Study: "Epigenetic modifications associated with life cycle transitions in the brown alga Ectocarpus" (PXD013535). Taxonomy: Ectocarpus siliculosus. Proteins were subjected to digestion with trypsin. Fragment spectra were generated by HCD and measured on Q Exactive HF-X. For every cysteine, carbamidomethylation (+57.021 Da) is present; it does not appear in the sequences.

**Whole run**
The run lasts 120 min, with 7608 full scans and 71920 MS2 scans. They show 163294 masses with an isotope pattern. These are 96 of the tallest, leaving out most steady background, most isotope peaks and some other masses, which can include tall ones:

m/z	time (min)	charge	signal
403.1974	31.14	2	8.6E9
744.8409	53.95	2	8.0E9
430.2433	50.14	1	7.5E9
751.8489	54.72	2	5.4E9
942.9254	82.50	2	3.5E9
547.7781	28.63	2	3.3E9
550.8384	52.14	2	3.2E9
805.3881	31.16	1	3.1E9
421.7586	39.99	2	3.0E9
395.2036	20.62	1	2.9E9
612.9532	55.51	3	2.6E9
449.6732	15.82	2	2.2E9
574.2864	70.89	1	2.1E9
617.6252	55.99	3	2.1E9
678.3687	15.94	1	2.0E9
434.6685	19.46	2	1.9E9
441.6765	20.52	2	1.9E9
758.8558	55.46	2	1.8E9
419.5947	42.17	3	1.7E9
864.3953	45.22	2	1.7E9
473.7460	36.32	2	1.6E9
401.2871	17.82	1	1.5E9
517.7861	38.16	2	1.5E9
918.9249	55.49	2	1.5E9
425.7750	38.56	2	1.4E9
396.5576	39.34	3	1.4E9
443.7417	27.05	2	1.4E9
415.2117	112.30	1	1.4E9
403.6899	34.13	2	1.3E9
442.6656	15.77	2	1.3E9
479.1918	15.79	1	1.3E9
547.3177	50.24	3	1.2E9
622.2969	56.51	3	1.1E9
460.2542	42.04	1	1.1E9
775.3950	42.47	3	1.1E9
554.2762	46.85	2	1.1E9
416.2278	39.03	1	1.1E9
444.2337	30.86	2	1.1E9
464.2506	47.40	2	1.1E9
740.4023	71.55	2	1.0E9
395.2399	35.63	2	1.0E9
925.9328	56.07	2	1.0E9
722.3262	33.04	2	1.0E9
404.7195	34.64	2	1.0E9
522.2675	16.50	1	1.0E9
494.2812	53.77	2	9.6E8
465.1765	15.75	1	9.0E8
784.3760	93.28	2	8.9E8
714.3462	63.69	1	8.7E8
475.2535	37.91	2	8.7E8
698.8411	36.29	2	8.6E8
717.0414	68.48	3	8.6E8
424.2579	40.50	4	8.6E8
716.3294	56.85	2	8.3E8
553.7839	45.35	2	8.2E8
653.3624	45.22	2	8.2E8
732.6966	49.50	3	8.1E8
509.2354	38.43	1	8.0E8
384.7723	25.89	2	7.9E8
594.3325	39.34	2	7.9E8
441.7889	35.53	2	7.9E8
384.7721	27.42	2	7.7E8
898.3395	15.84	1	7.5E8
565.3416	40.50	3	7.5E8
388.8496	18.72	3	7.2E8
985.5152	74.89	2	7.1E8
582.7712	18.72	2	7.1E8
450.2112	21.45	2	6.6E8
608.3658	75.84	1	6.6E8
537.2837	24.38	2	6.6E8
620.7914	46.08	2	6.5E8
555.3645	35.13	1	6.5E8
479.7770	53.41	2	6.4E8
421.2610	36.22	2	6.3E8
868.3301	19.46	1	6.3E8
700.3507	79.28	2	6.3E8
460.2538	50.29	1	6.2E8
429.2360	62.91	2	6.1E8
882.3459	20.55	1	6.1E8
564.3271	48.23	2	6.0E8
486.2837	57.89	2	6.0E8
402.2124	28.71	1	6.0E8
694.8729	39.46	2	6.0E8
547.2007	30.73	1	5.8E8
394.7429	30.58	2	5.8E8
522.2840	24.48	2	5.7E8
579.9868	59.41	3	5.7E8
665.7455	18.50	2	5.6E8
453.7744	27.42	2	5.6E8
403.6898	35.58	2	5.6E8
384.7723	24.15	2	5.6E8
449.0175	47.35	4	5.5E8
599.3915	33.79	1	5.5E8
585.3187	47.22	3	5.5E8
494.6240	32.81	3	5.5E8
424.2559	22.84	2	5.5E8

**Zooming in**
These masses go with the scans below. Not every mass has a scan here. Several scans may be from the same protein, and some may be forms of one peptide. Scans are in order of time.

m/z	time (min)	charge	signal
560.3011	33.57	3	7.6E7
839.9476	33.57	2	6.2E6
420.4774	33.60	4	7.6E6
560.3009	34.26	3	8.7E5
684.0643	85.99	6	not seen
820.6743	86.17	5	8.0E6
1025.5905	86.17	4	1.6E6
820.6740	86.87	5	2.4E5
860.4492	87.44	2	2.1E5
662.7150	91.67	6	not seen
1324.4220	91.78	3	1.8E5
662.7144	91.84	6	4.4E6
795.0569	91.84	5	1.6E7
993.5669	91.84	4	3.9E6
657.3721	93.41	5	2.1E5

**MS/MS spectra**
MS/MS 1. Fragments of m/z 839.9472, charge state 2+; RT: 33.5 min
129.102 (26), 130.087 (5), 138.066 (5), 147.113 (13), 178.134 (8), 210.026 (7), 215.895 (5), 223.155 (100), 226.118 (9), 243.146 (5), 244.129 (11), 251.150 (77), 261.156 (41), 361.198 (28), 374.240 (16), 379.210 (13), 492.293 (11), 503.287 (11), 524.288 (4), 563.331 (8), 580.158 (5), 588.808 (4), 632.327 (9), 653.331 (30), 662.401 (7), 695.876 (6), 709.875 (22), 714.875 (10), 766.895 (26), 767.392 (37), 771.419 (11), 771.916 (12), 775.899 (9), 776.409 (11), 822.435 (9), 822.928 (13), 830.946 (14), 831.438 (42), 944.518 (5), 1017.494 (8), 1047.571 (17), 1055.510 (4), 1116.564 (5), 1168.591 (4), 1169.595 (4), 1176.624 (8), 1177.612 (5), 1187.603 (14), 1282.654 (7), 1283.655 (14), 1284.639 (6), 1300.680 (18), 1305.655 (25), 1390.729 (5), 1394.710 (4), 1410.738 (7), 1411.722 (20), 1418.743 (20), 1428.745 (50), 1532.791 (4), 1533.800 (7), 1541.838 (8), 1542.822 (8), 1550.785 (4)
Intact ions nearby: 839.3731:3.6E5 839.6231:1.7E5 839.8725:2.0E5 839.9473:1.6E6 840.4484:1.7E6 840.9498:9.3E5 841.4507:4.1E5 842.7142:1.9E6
Fragment assignments:
147.11 → y1
261.16 → y2
374.24 → y3
503.29 → y4
632.33 → y5
1017.49 → y8
1116.56 → y9
1187.60 → y10
1300.68 → y11
1428.75 → y12
714.88 → y12 2+
1541.84 → y13
771.42 → y13 2+
251.15 → b2
379.21 → b3
492.29 → b4
563.33 → b5
662.40 → b6
1047.57 → b9
524.29 → b9 2+
1176.62 → b10
588.81 → b10 2+
1305.66 → b11
653.33 → b11 2+
1418.74 → b12
709.88 → b12 2+
1532.79 → b13
766.90 → b13 2+
129.10 → y1-H2O
130.09 → y1-NH3
243.15 → y2-H2O
244.13 → y2-NH3
1169.60 → y10-H2O
1283.66 → y11-NH3
1410.74 → y12-H2O
1411.72 → y12-NH3
361.20 → b3-H2O
223.16 → a2
830.95 → parent-H2O 2+
831.44 → parent-NH3 2+
767.39 → b13 2+ 13C
771.92 → y13 2+ 13C
1533.80 → b13 13C
Best hit: HIQLAVRNDEELNK
Match probability: 0.99
From: Histone H2A (Esi_0442_0017, D7G193)

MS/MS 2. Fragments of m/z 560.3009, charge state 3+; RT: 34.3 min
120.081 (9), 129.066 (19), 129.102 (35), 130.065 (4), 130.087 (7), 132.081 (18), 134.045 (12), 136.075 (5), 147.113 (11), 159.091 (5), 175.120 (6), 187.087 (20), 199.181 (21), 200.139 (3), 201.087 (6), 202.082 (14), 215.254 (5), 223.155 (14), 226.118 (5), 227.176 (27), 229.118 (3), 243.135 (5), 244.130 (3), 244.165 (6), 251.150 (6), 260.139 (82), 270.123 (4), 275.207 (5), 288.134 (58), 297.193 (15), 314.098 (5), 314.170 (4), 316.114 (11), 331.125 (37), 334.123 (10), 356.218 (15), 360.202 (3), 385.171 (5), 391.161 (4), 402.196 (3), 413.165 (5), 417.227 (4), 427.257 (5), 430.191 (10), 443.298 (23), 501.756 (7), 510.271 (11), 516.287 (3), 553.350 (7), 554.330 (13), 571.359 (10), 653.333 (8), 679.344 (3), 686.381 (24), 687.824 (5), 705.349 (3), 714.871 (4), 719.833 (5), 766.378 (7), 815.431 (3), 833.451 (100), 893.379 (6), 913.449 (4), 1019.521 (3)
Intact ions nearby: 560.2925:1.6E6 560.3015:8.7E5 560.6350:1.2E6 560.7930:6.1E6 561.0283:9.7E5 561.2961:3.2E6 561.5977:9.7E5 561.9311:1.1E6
Same neutral mass as scan 1, in a different charge state. The peaks in common include scan 1's b2, b11 2+, y1 and y12 2+.
Fragment assignments:
147.11 → y1
714.87 → y12 2+
251.15 → b2
653.33 → b11 2+
129.10 → y1-H2O
130.09 → y1-NH3
244.13 → y2-NH3
223.16 → a2
Best hit: HIQLAVRNDEELNK
Match probability: 0.60
From: Histone H2A (Esi_0442_0017, D7G193), if the peptide is right

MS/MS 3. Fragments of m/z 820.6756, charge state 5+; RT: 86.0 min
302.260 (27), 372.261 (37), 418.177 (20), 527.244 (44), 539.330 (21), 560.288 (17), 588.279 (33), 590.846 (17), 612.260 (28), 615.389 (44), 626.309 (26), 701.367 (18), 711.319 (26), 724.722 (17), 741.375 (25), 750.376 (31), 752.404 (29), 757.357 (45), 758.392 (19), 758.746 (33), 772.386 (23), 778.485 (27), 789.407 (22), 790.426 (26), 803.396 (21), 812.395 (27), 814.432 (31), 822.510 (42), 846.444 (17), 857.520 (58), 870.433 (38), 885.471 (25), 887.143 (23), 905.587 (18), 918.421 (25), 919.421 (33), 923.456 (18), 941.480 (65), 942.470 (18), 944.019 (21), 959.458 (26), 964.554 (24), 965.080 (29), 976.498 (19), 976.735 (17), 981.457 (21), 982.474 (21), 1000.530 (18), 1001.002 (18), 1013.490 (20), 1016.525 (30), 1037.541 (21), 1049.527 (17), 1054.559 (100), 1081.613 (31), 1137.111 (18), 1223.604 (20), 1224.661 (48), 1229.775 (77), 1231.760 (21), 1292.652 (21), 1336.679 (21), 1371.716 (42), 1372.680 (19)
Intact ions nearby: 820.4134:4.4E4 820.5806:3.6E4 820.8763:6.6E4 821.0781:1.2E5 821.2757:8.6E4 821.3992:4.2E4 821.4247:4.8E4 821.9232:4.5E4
Fragment assignments:
372.26 → y3
905.59 → y8
1229.78 → y11
615.39 → y11 2+
778.49 → y15 2+
857.52 → y17 2+
944.02 → b16 2+
724.72 → b19 3+
1137.11 → b20 2+
701.37 → b12-NH3 2+
758.39 → b13-NH3 2+
Best hit: HIQLAVRNDEELNKLLGEVTIASGGVLPNIHAVLLPKK
Match probability: 0.60
From: Histone H2A (Esi_0442_0017, D7G193), if the peptide is right

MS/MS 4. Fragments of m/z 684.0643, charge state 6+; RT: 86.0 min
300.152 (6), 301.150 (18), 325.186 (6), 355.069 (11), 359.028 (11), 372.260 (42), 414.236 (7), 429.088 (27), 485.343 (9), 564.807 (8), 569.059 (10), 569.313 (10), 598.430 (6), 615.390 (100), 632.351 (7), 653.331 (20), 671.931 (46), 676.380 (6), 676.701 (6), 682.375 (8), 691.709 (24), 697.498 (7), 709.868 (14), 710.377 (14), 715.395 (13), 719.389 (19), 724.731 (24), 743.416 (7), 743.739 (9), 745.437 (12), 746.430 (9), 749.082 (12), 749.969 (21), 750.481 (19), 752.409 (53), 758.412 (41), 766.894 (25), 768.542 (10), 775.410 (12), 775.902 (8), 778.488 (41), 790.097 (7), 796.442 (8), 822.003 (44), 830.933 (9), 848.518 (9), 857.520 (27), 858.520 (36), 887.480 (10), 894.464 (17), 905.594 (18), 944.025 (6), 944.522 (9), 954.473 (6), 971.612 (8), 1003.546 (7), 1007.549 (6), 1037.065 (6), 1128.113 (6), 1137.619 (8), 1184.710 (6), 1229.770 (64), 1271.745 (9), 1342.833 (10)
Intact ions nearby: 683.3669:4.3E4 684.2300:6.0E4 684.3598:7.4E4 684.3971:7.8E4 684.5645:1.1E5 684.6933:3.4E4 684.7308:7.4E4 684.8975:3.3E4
Compared with scan 1, the neutral mass is about 2420.46 Da heavier. Recurring here: scan 1's b11 2+, b12 2+ and b13 2+.
Fragment assignments:
372.26 → y3
485.34 → y4
598.43 → y5
697.50 → y6
768.54 → y7
905.59 → y8
1229.77 → y11
615.39 → y11 2+
671.93 → y12 2+
749.97 → y14 2+
778.49 → y15 2+
822.00 → y16 2+
857.52 → y17 2+
653.33 → b11 2+
709.87 → b12 2+
766.89 → b13 2+
830.93 → b14 2+
887.48 → b15 2+
944.03 → b16 2+
1037.07 → b18 2+
691.71 → b18 3+
724.73 → b19 3+
758.41 → b20 3+
848.52 → y17-H2O 2+
1128.11 → b20-H2O 2+
301.15 → int. SGGV
325.19 → int. LPN
632.35 → int. PNIHAV
944.52 → b16 2+ 13C
Best hit: HIQLAVRNDEELNKLLGEVTIASGGVLPNIHAVLLPKK
Match probability: 0.99
From: Histone H2A (Esi_0442_0017, D7G193)

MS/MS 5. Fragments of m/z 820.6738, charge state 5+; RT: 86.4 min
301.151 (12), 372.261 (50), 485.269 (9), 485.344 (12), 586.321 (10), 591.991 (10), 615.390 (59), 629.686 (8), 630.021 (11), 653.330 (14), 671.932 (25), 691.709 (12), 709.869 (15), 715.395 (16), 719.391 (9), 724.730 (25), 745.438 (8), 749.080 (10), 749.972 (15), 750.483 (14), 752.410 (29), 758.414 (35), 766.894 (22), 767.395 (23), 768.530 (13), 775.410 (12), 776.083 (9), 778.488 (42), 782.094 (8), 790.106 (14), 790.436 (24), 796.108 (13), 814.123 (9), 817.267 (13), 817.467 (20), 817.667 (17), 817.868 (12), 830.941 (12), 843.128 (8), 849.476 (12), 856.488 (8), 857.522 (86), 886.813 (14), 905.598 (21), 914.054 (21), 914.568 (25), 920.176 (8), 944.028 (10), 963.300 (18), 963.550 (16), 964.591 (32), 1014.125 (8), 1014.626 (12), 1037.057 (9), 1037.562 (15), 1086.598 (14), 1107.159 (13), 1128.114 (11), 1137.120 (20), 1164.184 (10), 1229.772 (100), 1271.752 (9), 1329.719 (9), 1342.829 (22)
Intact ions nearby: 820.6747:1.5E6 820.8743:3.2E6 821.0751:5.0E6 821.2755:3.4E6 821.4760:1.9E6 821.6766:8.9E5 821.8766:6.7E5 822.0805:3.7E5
The same neutral mass as scan 4, in a different charge state and at about the same time. Recurring here: scan 4's y7, y8, y11, y11 2+, y12 2+, y14 2+, y15 2+ and y17 2+.
Fragment assignments:
372.26 → y3
485.34 → y4
768.53 → y7
905.60 → y8
1229.77 → y11
615.39 → y11 2+
671.93 → y12 2+
749.97 → y14 2+
778.49 → y15 2+
857.52 → y17 2+
964.59 → y19 2+
1014.13 → y20 2+
1107.16 → y22 2+
653.33 → b11 2+
709.87 → b12 2+
766.89 → b13 2+
830.94 → b14 2+
591.99 → b15 3+
944.03 → b16 2+
629.69 → b16 3+
1037.06 → b18 2+
691.71 → b18 3+
1086.60 → b19 2+
724.73 → b19 3+
1137.12 → b20 2+
758.41 → b20 3+
796.11 → b21 3+
1329.72 → b25 2+
886.81 → b25 3+
1128.11 → b20-H2O 2+
817.27 → parent-NH3 5+
301.15 → int. SGGV
485.27 → int. ELNK
630.02 → b16 3+ 13C
767.40 → b13 2+ 13C
817.47 → parent-NH3 5+ 13C
817.67 → parent-NH3 5+ 13C2
817.87 → parent-NH3 5+ 13C3
1014.63 → y20 2+ 13C
1037.56 → b18 2+ 13C
Best hit: HIQLAVRNDEELNKLLGEVTIASGGVLPNIHAVLLPKK
Match probability: 0.99
From: Histone H2A (Esi_0442_0017, D7G193)

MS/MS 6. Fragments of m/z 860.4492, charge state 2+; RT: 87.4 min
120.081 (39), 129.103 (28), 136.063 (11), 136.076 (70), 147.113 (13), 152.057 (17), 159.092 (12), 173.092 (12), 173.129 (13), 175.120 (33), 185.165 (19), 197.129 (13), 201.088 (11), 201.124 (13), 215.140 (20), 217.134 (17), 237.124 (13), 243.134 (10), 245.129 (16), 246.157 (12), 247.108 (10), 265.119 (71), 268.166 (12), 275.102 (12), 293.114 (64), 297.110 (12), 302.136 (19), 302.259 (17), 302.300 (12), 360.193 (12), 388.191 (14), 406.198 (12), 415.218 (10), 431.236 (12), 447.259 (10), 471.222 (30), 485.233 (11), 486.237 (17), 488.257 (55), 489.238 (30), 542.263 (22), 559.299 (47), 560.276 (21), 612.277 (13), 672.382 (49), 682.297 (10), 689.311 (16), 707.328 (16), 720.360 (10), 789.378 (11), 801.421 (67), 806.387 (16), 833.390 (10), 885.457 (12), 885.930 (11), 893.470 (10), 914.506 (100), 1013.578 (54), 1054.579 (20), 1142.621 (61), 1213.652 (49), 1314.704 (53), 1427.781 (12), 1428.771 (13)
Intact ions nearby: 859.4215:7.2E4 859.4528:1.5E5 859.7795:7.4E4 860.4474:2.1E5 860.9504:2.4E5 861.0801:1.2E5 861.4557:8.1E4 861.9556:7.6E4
Fragment assignments:
175.12 → y1
246.16 → y2
431.24 → y4
488.26 → y5
559.30 → y6
672.38 → y7
801.42 → y8
914.51 → y9
1013.58 → y10
1142.62 → y11
1213.65 → y12
1314.70 → y13
1427.78 → y14
293.11 → b2
406.20 → b3
707.33 → b6
806.39 → b7
542.26 → y6-NH3
275.10 → b2-H2O
388.19 → b3-H2O
489.24 → b4-H2O
560.28 → b5-H2O
689.31 → b6-H2O
265.12 → a2
173.09 → int. TA
197.13 → int. LT-H2O
201.09 → int. AE
215.14 → int. LT
243.13 → int. LE
302.14 → int. TAE
415.22 → int. LTAE
136.08 → immonium Y
Best hit: EYLTAEVLELAGNAAR
Match probability: 0.99
From: Histone H2A (Esi_0442_0017, D7G193)

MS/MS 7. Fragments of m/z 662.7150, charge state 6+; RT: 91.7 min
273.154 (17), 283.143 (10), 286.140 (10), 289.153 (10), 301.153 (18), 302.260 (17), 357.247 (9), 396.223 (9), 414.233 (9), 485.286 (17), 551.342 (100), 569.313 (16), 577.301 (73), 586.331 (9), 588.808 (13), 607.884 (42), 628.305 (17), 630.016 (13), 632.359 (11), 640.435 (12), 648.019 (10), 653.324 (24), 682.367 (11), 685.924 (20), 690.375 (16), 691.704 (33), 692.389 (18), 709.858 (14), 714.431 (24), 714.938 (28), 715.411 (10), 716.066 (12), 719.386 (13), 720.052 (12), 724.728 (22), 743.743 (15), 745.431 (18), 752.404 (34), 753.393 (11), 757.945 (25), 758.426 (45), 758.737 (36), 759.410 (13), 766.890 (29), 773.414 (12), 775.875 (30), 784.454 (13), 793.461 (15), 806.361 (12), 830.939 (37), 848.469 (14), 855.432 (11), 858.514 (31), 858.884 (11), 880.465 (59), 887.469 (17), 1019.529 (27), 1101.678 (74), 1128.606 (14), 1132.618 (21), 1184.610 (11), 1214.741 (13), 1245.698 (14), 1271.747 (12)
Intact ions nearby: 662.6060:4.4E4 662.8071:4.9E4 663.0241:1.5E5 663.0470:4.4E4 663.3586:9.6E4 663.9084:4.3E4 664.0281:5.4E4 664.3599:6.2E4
Relative to scan 5, this peptide measures about 128.09 Da lighter. Shared peaks include scan 5's b11 2+, b12 2+, b13 2+, b14 2+, b18 3+, b19 3+ and b20 3+. Shifted by that mass, divided by the ion's charge: that scan's y7 to 640.44 (y6 here), y11 to 1101.68 (y10 here), y11 2+ to 551.34 (y10 2+ here), y12 2+ to 607.88 (y11 2+ here), y14 2+ to 685.92 (y13 2+ here).
Fragment assignments:
357.25 → y3
640.44 → y6
1101.68 → y10
551.34 → y10 2+
1214.74 → y11
607.88 → y11 2+
685.92 → y13 2+
714.43 → y14 2+
757.95 → y15 2+
793.46 → y16 2+
588.81 → b10 2+
653.32 → b11 2+
709.86 → b12 2+
766.89 → b13 2+
830.94 → b14 2+
887.47 → b15 2+
691.70 → b18 3+
724.73 → b19 3+
758.43 → b20 3+
784.45 → y16-H2O 2+
1128.61 → b20-NH3 2+
286.14 → int. GEV
714.94 → y14 2+ 13C
Best hit: HIQLAVRNDEELNKLLGEVTIASGGVLPNIHAVLLPK
Match probability: 0.90
From: Histone H2A (Esi_0442_0017, D7G193)

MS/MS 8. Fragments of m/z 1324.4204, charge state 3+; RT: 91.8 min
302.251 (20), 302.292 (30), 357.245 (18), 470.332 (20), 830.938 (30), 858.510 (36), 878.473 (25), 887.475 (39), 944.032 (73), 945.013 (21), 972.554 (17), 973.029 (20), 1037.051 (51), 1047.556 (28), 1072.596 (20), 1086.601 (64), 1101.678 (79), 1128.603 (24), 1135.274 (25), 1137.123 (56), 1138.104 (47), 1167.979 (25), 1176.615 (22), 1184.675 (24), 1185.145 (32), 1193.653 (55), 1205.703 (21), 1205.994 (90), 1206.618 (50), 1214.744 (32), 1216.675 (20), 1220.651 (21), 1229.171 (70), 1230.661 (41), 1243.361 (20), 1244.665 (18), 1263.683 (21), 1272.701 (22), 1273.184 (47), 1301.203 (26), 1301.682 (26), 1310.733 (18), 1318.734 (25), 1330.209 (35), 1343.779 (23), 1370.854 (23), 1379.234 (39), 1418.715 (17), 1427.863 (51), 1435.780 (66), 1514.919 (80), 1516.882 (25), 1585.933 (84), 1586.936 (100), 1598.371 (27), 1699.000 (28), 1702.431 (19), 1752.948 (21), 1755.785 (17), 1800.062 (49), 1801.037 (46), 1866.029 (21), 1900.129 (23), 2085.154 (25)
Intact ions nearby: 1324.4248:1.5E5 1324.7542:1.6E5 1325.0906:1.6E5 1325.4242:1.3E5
Same neutral mass as scan 7, at another charge and at about the same time. Shared peaks include that scan's b14 2+, b15 2+, y3, y10 and y11.
Fragment assignments:
357.25 → y3
470.33 → y4
1101.68 → y10
1214.74 → y11
1370.85 → y13
1427.86 → y14
1514.92 → y15
1585.93 → y16
1699.00 → y17
1800.06 → y18
1047.56 → b9
1176.62 → b10
1418.72 → b12
830.94 → b14 2+
887.48 → b15 2+
944.03 → b16 2+
972.55 → b17 2+
1037.05 → b18 2+
1086.60 → b19 2+
1137.12 → b20 2+
1193.65 → b21 2+
1229.17 → b22 2+
1272.70 → b23 2+
1301.20 → b24 2+
1379.23 → b26 2+
1435.78 → b27 2+
878.47 → b15-H2O 2+
1128.60 → b20-NH3 2+
1184.68 → b21-H2O 2+
1185.15 → b21-NH3 2+
1220.65 → b22-NH3 2+
1263.68 → b23-H2O 2+
1318.73 → parent-NH3 3+
1586.94 → y16 13C
Best hit: HIQLAVRNDEELNKLLGEVTIASGGVLPNIHAVLLPK
Match probability: 0.99
From: Histone H2A (Esi_0442_0017, D7G193)

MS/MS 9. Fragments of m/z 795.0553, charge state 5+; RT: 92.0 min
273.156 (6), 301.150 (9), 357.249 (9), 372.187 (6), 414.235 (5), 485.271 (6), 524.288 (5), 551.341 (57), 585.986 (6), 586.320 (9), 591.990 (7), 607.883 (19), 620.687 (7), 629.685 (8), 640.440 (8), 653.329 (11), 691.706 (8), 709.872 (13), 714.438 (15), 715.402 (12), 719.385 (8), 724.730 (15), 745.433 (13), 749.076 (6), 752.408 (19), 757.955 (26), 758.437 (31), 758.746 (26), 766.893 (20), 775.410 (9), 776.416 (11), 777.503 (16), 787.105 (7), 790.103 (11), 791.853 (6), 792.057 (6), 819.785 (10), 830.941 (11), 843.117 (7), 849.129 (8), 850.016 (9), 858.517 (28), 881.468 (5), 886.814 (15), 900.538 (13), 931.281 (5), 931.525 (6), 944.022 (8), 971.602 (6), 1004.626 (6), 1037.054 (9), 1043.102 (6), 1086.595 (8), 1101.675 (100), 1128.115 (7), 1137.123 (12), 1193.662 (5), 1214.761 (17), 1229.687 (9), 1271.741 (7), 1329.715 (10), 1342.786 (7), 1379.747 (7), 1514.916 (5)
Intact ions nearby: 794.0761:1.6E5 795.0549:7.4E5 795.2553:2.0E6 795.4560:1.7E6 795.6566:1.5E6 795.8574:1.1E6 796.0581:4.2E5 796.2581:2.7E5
The same neutral mass as scan 8, in a different charge state and at about the same time. The peaks in common include scan 8's b18 2+, b19 2+, b20 2+, b21 2+, y3, y10, y11 and y15.
Fragment assignments:
357.25 → y3
640.44 → y6
777.50 → y7
1004.63 → y9
1101.68 → y10
551.34 → y10 2+
1214.76 → y11
607.88 → y11 2+
714.44 → y14 2+
1514.92 → y15
757.96 → y15 2+
850.02 → y17 2+
900.54 → y18 2+
1043.10 → y21 2+
524.29 → b9 2+
653.33 → b11 2+
709.87 → b12 2+
766.89 → b13 2+
830.94 → b14 2+
591.99 → b15 3+
944.02 → b16 2+
629.69 → b16 3+
1037.05 → b18 2+
691.71 → b18 3+
1086.60 → b19 2+
724.73 → b19 3+
1137.12 → b20 2+
1193.66 → b21 2+
819.79 → b22 3+
1329.72 → b25 2+
886.81 → b25 3+
1128.12 → b20-H2O 2+
301.15 → int. SGGV
485.27 → int. ELNK
Best hit: HIQLAVRNDEELNKLLGEVTIASGGVLPNIHAVLLPK
Match probability: 0.99
From: Histone H2A (Esi_0442_0017, D7G193)

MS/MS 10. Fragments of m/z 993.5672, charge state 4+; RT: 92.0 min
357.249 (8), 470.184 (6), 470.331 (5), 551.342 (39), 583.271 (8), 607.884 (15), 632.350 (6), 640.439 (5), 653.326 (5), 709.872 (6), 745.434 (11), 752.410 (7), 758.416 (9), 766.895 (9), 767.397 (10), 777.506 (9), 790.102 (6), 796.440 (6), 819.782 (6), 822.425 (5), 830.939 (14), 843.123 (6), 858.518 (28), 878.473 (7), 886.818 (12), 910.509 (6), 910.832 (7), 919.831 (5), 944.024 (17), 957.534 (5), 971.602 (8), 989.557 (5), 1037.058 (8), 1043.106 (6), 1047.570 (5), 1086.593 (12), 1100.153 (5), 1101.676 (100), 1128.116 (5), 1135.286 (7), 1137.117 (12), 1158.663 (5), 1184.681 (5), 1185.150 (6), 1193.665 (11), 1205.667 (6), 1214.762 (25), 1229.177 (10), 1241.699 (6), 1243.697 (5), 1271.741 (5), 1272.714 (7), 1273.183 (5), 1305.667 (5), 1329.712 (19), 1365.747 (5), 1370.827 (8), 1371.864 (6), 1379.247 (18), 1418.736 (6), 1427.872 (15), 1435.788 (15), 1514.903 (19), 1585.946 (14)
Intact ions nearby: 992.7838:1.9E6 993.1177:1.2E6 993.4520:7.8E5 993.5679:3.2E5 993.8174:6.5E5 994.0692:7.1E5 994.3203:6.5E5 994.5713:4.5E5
Same neutral mass as scan 8, in a different charge state and at about the same time. Recurring here: scan 8's b27 2+, y3, y4, y10, y11, y14, y15 and y16.
Fragment assignments:
357.25 → y3
470.33 → y4
640.44 → y6
777.51 → y7
1101.68 → y10
551.34 → y10 2+
1214.76 → y11
607.88 → y11 2+
1427.87 → y14
1514.90 → y15
1585.95 → y16
1043.11 → y21 2+
1047.57 → b9
653.33 → b11 2+
1418.74 → b12
709.87 → b12 2+
766.90 → b13 2+
830.94 → b14 2+
944.02 → b16 2+
1037.06 → b18 2+
1086.59 → b19 2+
1137.12 → b20 2+
758.42 → b20 3+
1193.67 → b21 2+
1229.18 → b22 2+
819.78 → b22 3+
1329.71 → b25 2+
886.82 → b25 3+
1379.25 → b26 2+
919.83 → b26 3+
1435.79 → b27 2+
957.53 → b27 3+
1205.67 → b34 3+
822.43 → b14-NH3 2+
878.47 → b15-H2O 2+
1128.12 → b20-H2O 2+
1185.15 → b21-NH3 2+
632.35 → int. PNIHAV
767.40 → b13 2+ 13C
Best hit: HIQLAVRNDEELNKLLGEVTIASGGVLPNIHAVLLPK
Match probability: 0.99
From: Histone H2A (Esi_0442_0017, D7G193)

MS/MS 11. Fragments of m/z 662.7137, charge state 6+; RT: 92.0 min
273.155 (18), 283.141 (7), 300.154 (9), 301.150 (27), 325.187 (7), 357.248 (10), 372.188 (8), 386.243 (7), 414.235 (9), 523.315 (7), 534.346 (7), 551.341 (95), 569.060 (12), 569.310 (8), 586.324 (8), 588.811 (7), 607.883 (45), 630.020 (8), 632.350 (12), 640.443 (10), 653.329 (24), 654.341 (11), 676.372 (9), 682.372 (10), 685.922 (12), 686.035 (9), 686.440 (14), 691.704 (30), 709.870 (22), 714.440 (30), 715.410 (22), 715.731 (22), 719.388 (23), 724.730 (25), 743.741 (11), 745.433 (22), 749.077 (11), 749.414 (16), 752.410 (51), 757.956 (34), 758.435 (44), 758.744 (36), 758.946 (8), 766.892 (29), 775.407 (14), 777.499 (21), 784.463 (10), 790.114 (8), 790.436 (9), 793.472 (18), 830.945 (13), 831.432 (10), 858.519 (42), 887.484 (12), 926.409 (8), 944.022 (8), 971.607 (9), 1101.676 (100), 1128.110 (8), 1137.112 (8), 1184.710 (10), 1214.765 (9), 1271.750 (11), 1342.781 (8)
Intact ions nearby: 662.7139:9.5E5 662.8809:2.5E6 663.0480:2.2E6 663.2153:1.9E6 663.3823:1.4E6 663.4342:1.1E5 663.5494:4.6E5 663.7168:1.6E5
The same neutral mass as scan 8, at another charge and at about the same time. Shared peaks include that scan's b14 2+, b15 2+, b16 2+, b20 2+, y3, y10 and y11.
Fragment assignments:
357.25 → y3
640.44 → y6
777.50 → y7
1101.68 → y10
551.34 → y10 2+
1214.77 → y11
607.88 → y11 2+
685.92 → y13 2+
714.44 → y14 2+
757.96 → y15 2+
793.47 → y16 2+
588.81 → b10 2+
653.33 → b11 2+
709.87 → b12 2+
766.89 → b13 2+
830.95 → b14 2+
887.48 → b15 2+
944.02 → b16 2+
691.70 → b18 3+
724.73 → b19 3+
1137.11 → b20 2+
784.46 → y16-H2O 2+
1128.11 → b20-H2O 2+
300.15 → int. LGE
301.15 → int. SGGV
325.19 → int. LPN
632.35 → int. PNIHAV
Best hit: HIQLAVRNDEELNKLLGEVTIASGGVLPNIHAVLLPK
Match probability: 0.99
From: Histone H2A (Esi_0442_0017, D7G193)

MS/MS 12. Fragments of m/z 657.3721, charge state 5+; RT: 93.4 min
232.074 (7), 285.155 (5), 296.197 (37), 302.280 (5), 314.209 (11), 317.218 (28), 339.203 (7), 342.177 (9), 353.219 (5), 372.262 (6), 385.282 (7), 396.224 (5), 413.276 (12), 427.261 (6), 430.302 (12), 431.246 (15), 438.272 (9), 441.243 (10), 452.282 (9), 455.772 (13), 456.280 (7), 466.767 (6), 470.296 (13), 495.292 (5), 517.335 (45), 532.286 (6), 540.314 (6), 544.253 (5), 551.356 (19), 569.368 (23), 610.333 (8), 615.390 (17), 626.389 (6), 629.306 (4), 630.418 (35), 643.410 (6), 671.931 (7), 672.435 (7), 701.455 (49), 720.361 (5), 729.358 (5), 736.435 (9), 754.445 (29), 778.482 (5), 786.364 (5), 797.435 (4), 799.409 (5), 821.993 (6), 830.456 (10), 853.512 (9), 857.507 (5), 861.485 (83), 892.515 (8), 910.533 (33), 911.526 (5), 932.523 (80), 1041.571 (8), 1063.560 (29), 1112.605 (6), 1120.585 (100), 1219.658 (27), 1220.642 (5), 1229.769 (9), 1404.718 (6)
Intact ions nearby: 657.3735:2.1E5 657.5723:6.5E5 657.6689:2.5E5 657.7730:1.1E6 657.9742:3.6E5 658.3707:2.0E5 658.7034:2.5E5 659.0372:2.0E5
Fragment assignments:
372.26 → y3
1229.77 → y11
615.39 → y11 2+
671.93 → y12 2+
778.48 → y15 2+
821.99 → y16 2+
857.51 → y17 2+
720.36 → b13-NH3 2+
672.44 → y12 2+ 13C
Best hit: NDEELN[+0.9840]KLLGEVTIASGGVLPNIHAVLLPKK
Match probability: 0.25
Next best: N[+0.9840]DEELNKLLGEVTIASGGVLPNIHAVLLPKK - 0.25
These differ only in where the modification sits.
From: Histone H2A (Esi_0442_0017, D7G193), if the peptide is right

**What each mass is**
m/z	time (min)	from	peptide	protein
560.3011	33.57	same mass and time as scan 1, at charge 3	HIQLAVRNDEELNK	Histone H2A (D7G193)
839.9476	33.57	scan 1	HIQLAVRNDEELNK	Histone H2A (D7G193)
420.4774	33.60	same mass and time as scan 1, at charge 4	HIQLAVRNDEELNK	Histone H2A (D7G193)
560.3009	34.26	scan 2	HIQLAVRNDEELNK (uncertain)	Histone H2A (D7G193), if the peptide is right
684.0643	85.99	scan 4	HIQLAVRNDEELNKLLGEVTIASGGVLPNIHAVLLPKK	Histone H2A (D7G193)
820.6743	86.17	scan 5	HIQLAVRNDEELNKLLGEVTIASGGVLPNIHAVLLPKK	Histone H2A (D7G193)
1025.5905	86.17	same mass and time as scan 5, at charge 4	HIQLAVRNDEELNKLLGEVTIASGGVLPNIHAVLLPKK	Histone H2A (D7G193)
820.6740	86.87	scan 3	HIQLAVRNDEELNKLLGEVTIASGGVLPNIHAVLLPKK (uncertain)	Histone H2A (D7G193), if the peptide is right
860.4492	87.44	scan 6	EYLTAEVLELAGNAAR	Histone H2A (D7G193)
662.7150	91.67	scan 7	HIQLAVRNDEELNKLLGEVTIASGGVLPNIHAVLLPK	Histone H2A (D7G193)
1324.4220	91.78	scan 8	HIQLAVRNDEELNKLLGEVTIASGGVLPNIHAVLLPK	Histone H2A (D7G193)
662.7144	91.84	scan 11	HIQLAVRNDEELNKLLGEVTIASGGVLPNIHAVLLPK	Histone H2A (D7G193)
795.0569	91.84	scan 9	HIQLAVRNDEELNKLLGEVTIASGGVLPNIHAVLLPK	Histone H2A (D7G193)
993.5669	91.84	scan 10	HIQLAVRNDEELNKLLGEVTIASGGVLPNIHAVLLPK	Histone H2A (D7G193)
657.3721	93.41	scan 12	NDEELN[+0.9840]KLLGEVTIASGGVLPNIHAVLLPKK (only a guess)	Histone H2A (D7G193), if the peptide is right

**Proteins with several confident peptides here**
- Scans 1, 4, 5, 6, 7, 8, 9, 10 and 11: 4 peptides of Histone H2A (Esi_0442_0017, D7G193). These scans cover residues 100-115 and 126-163 of its 176 residues. Scans 2, 3 and 12 may belong here too.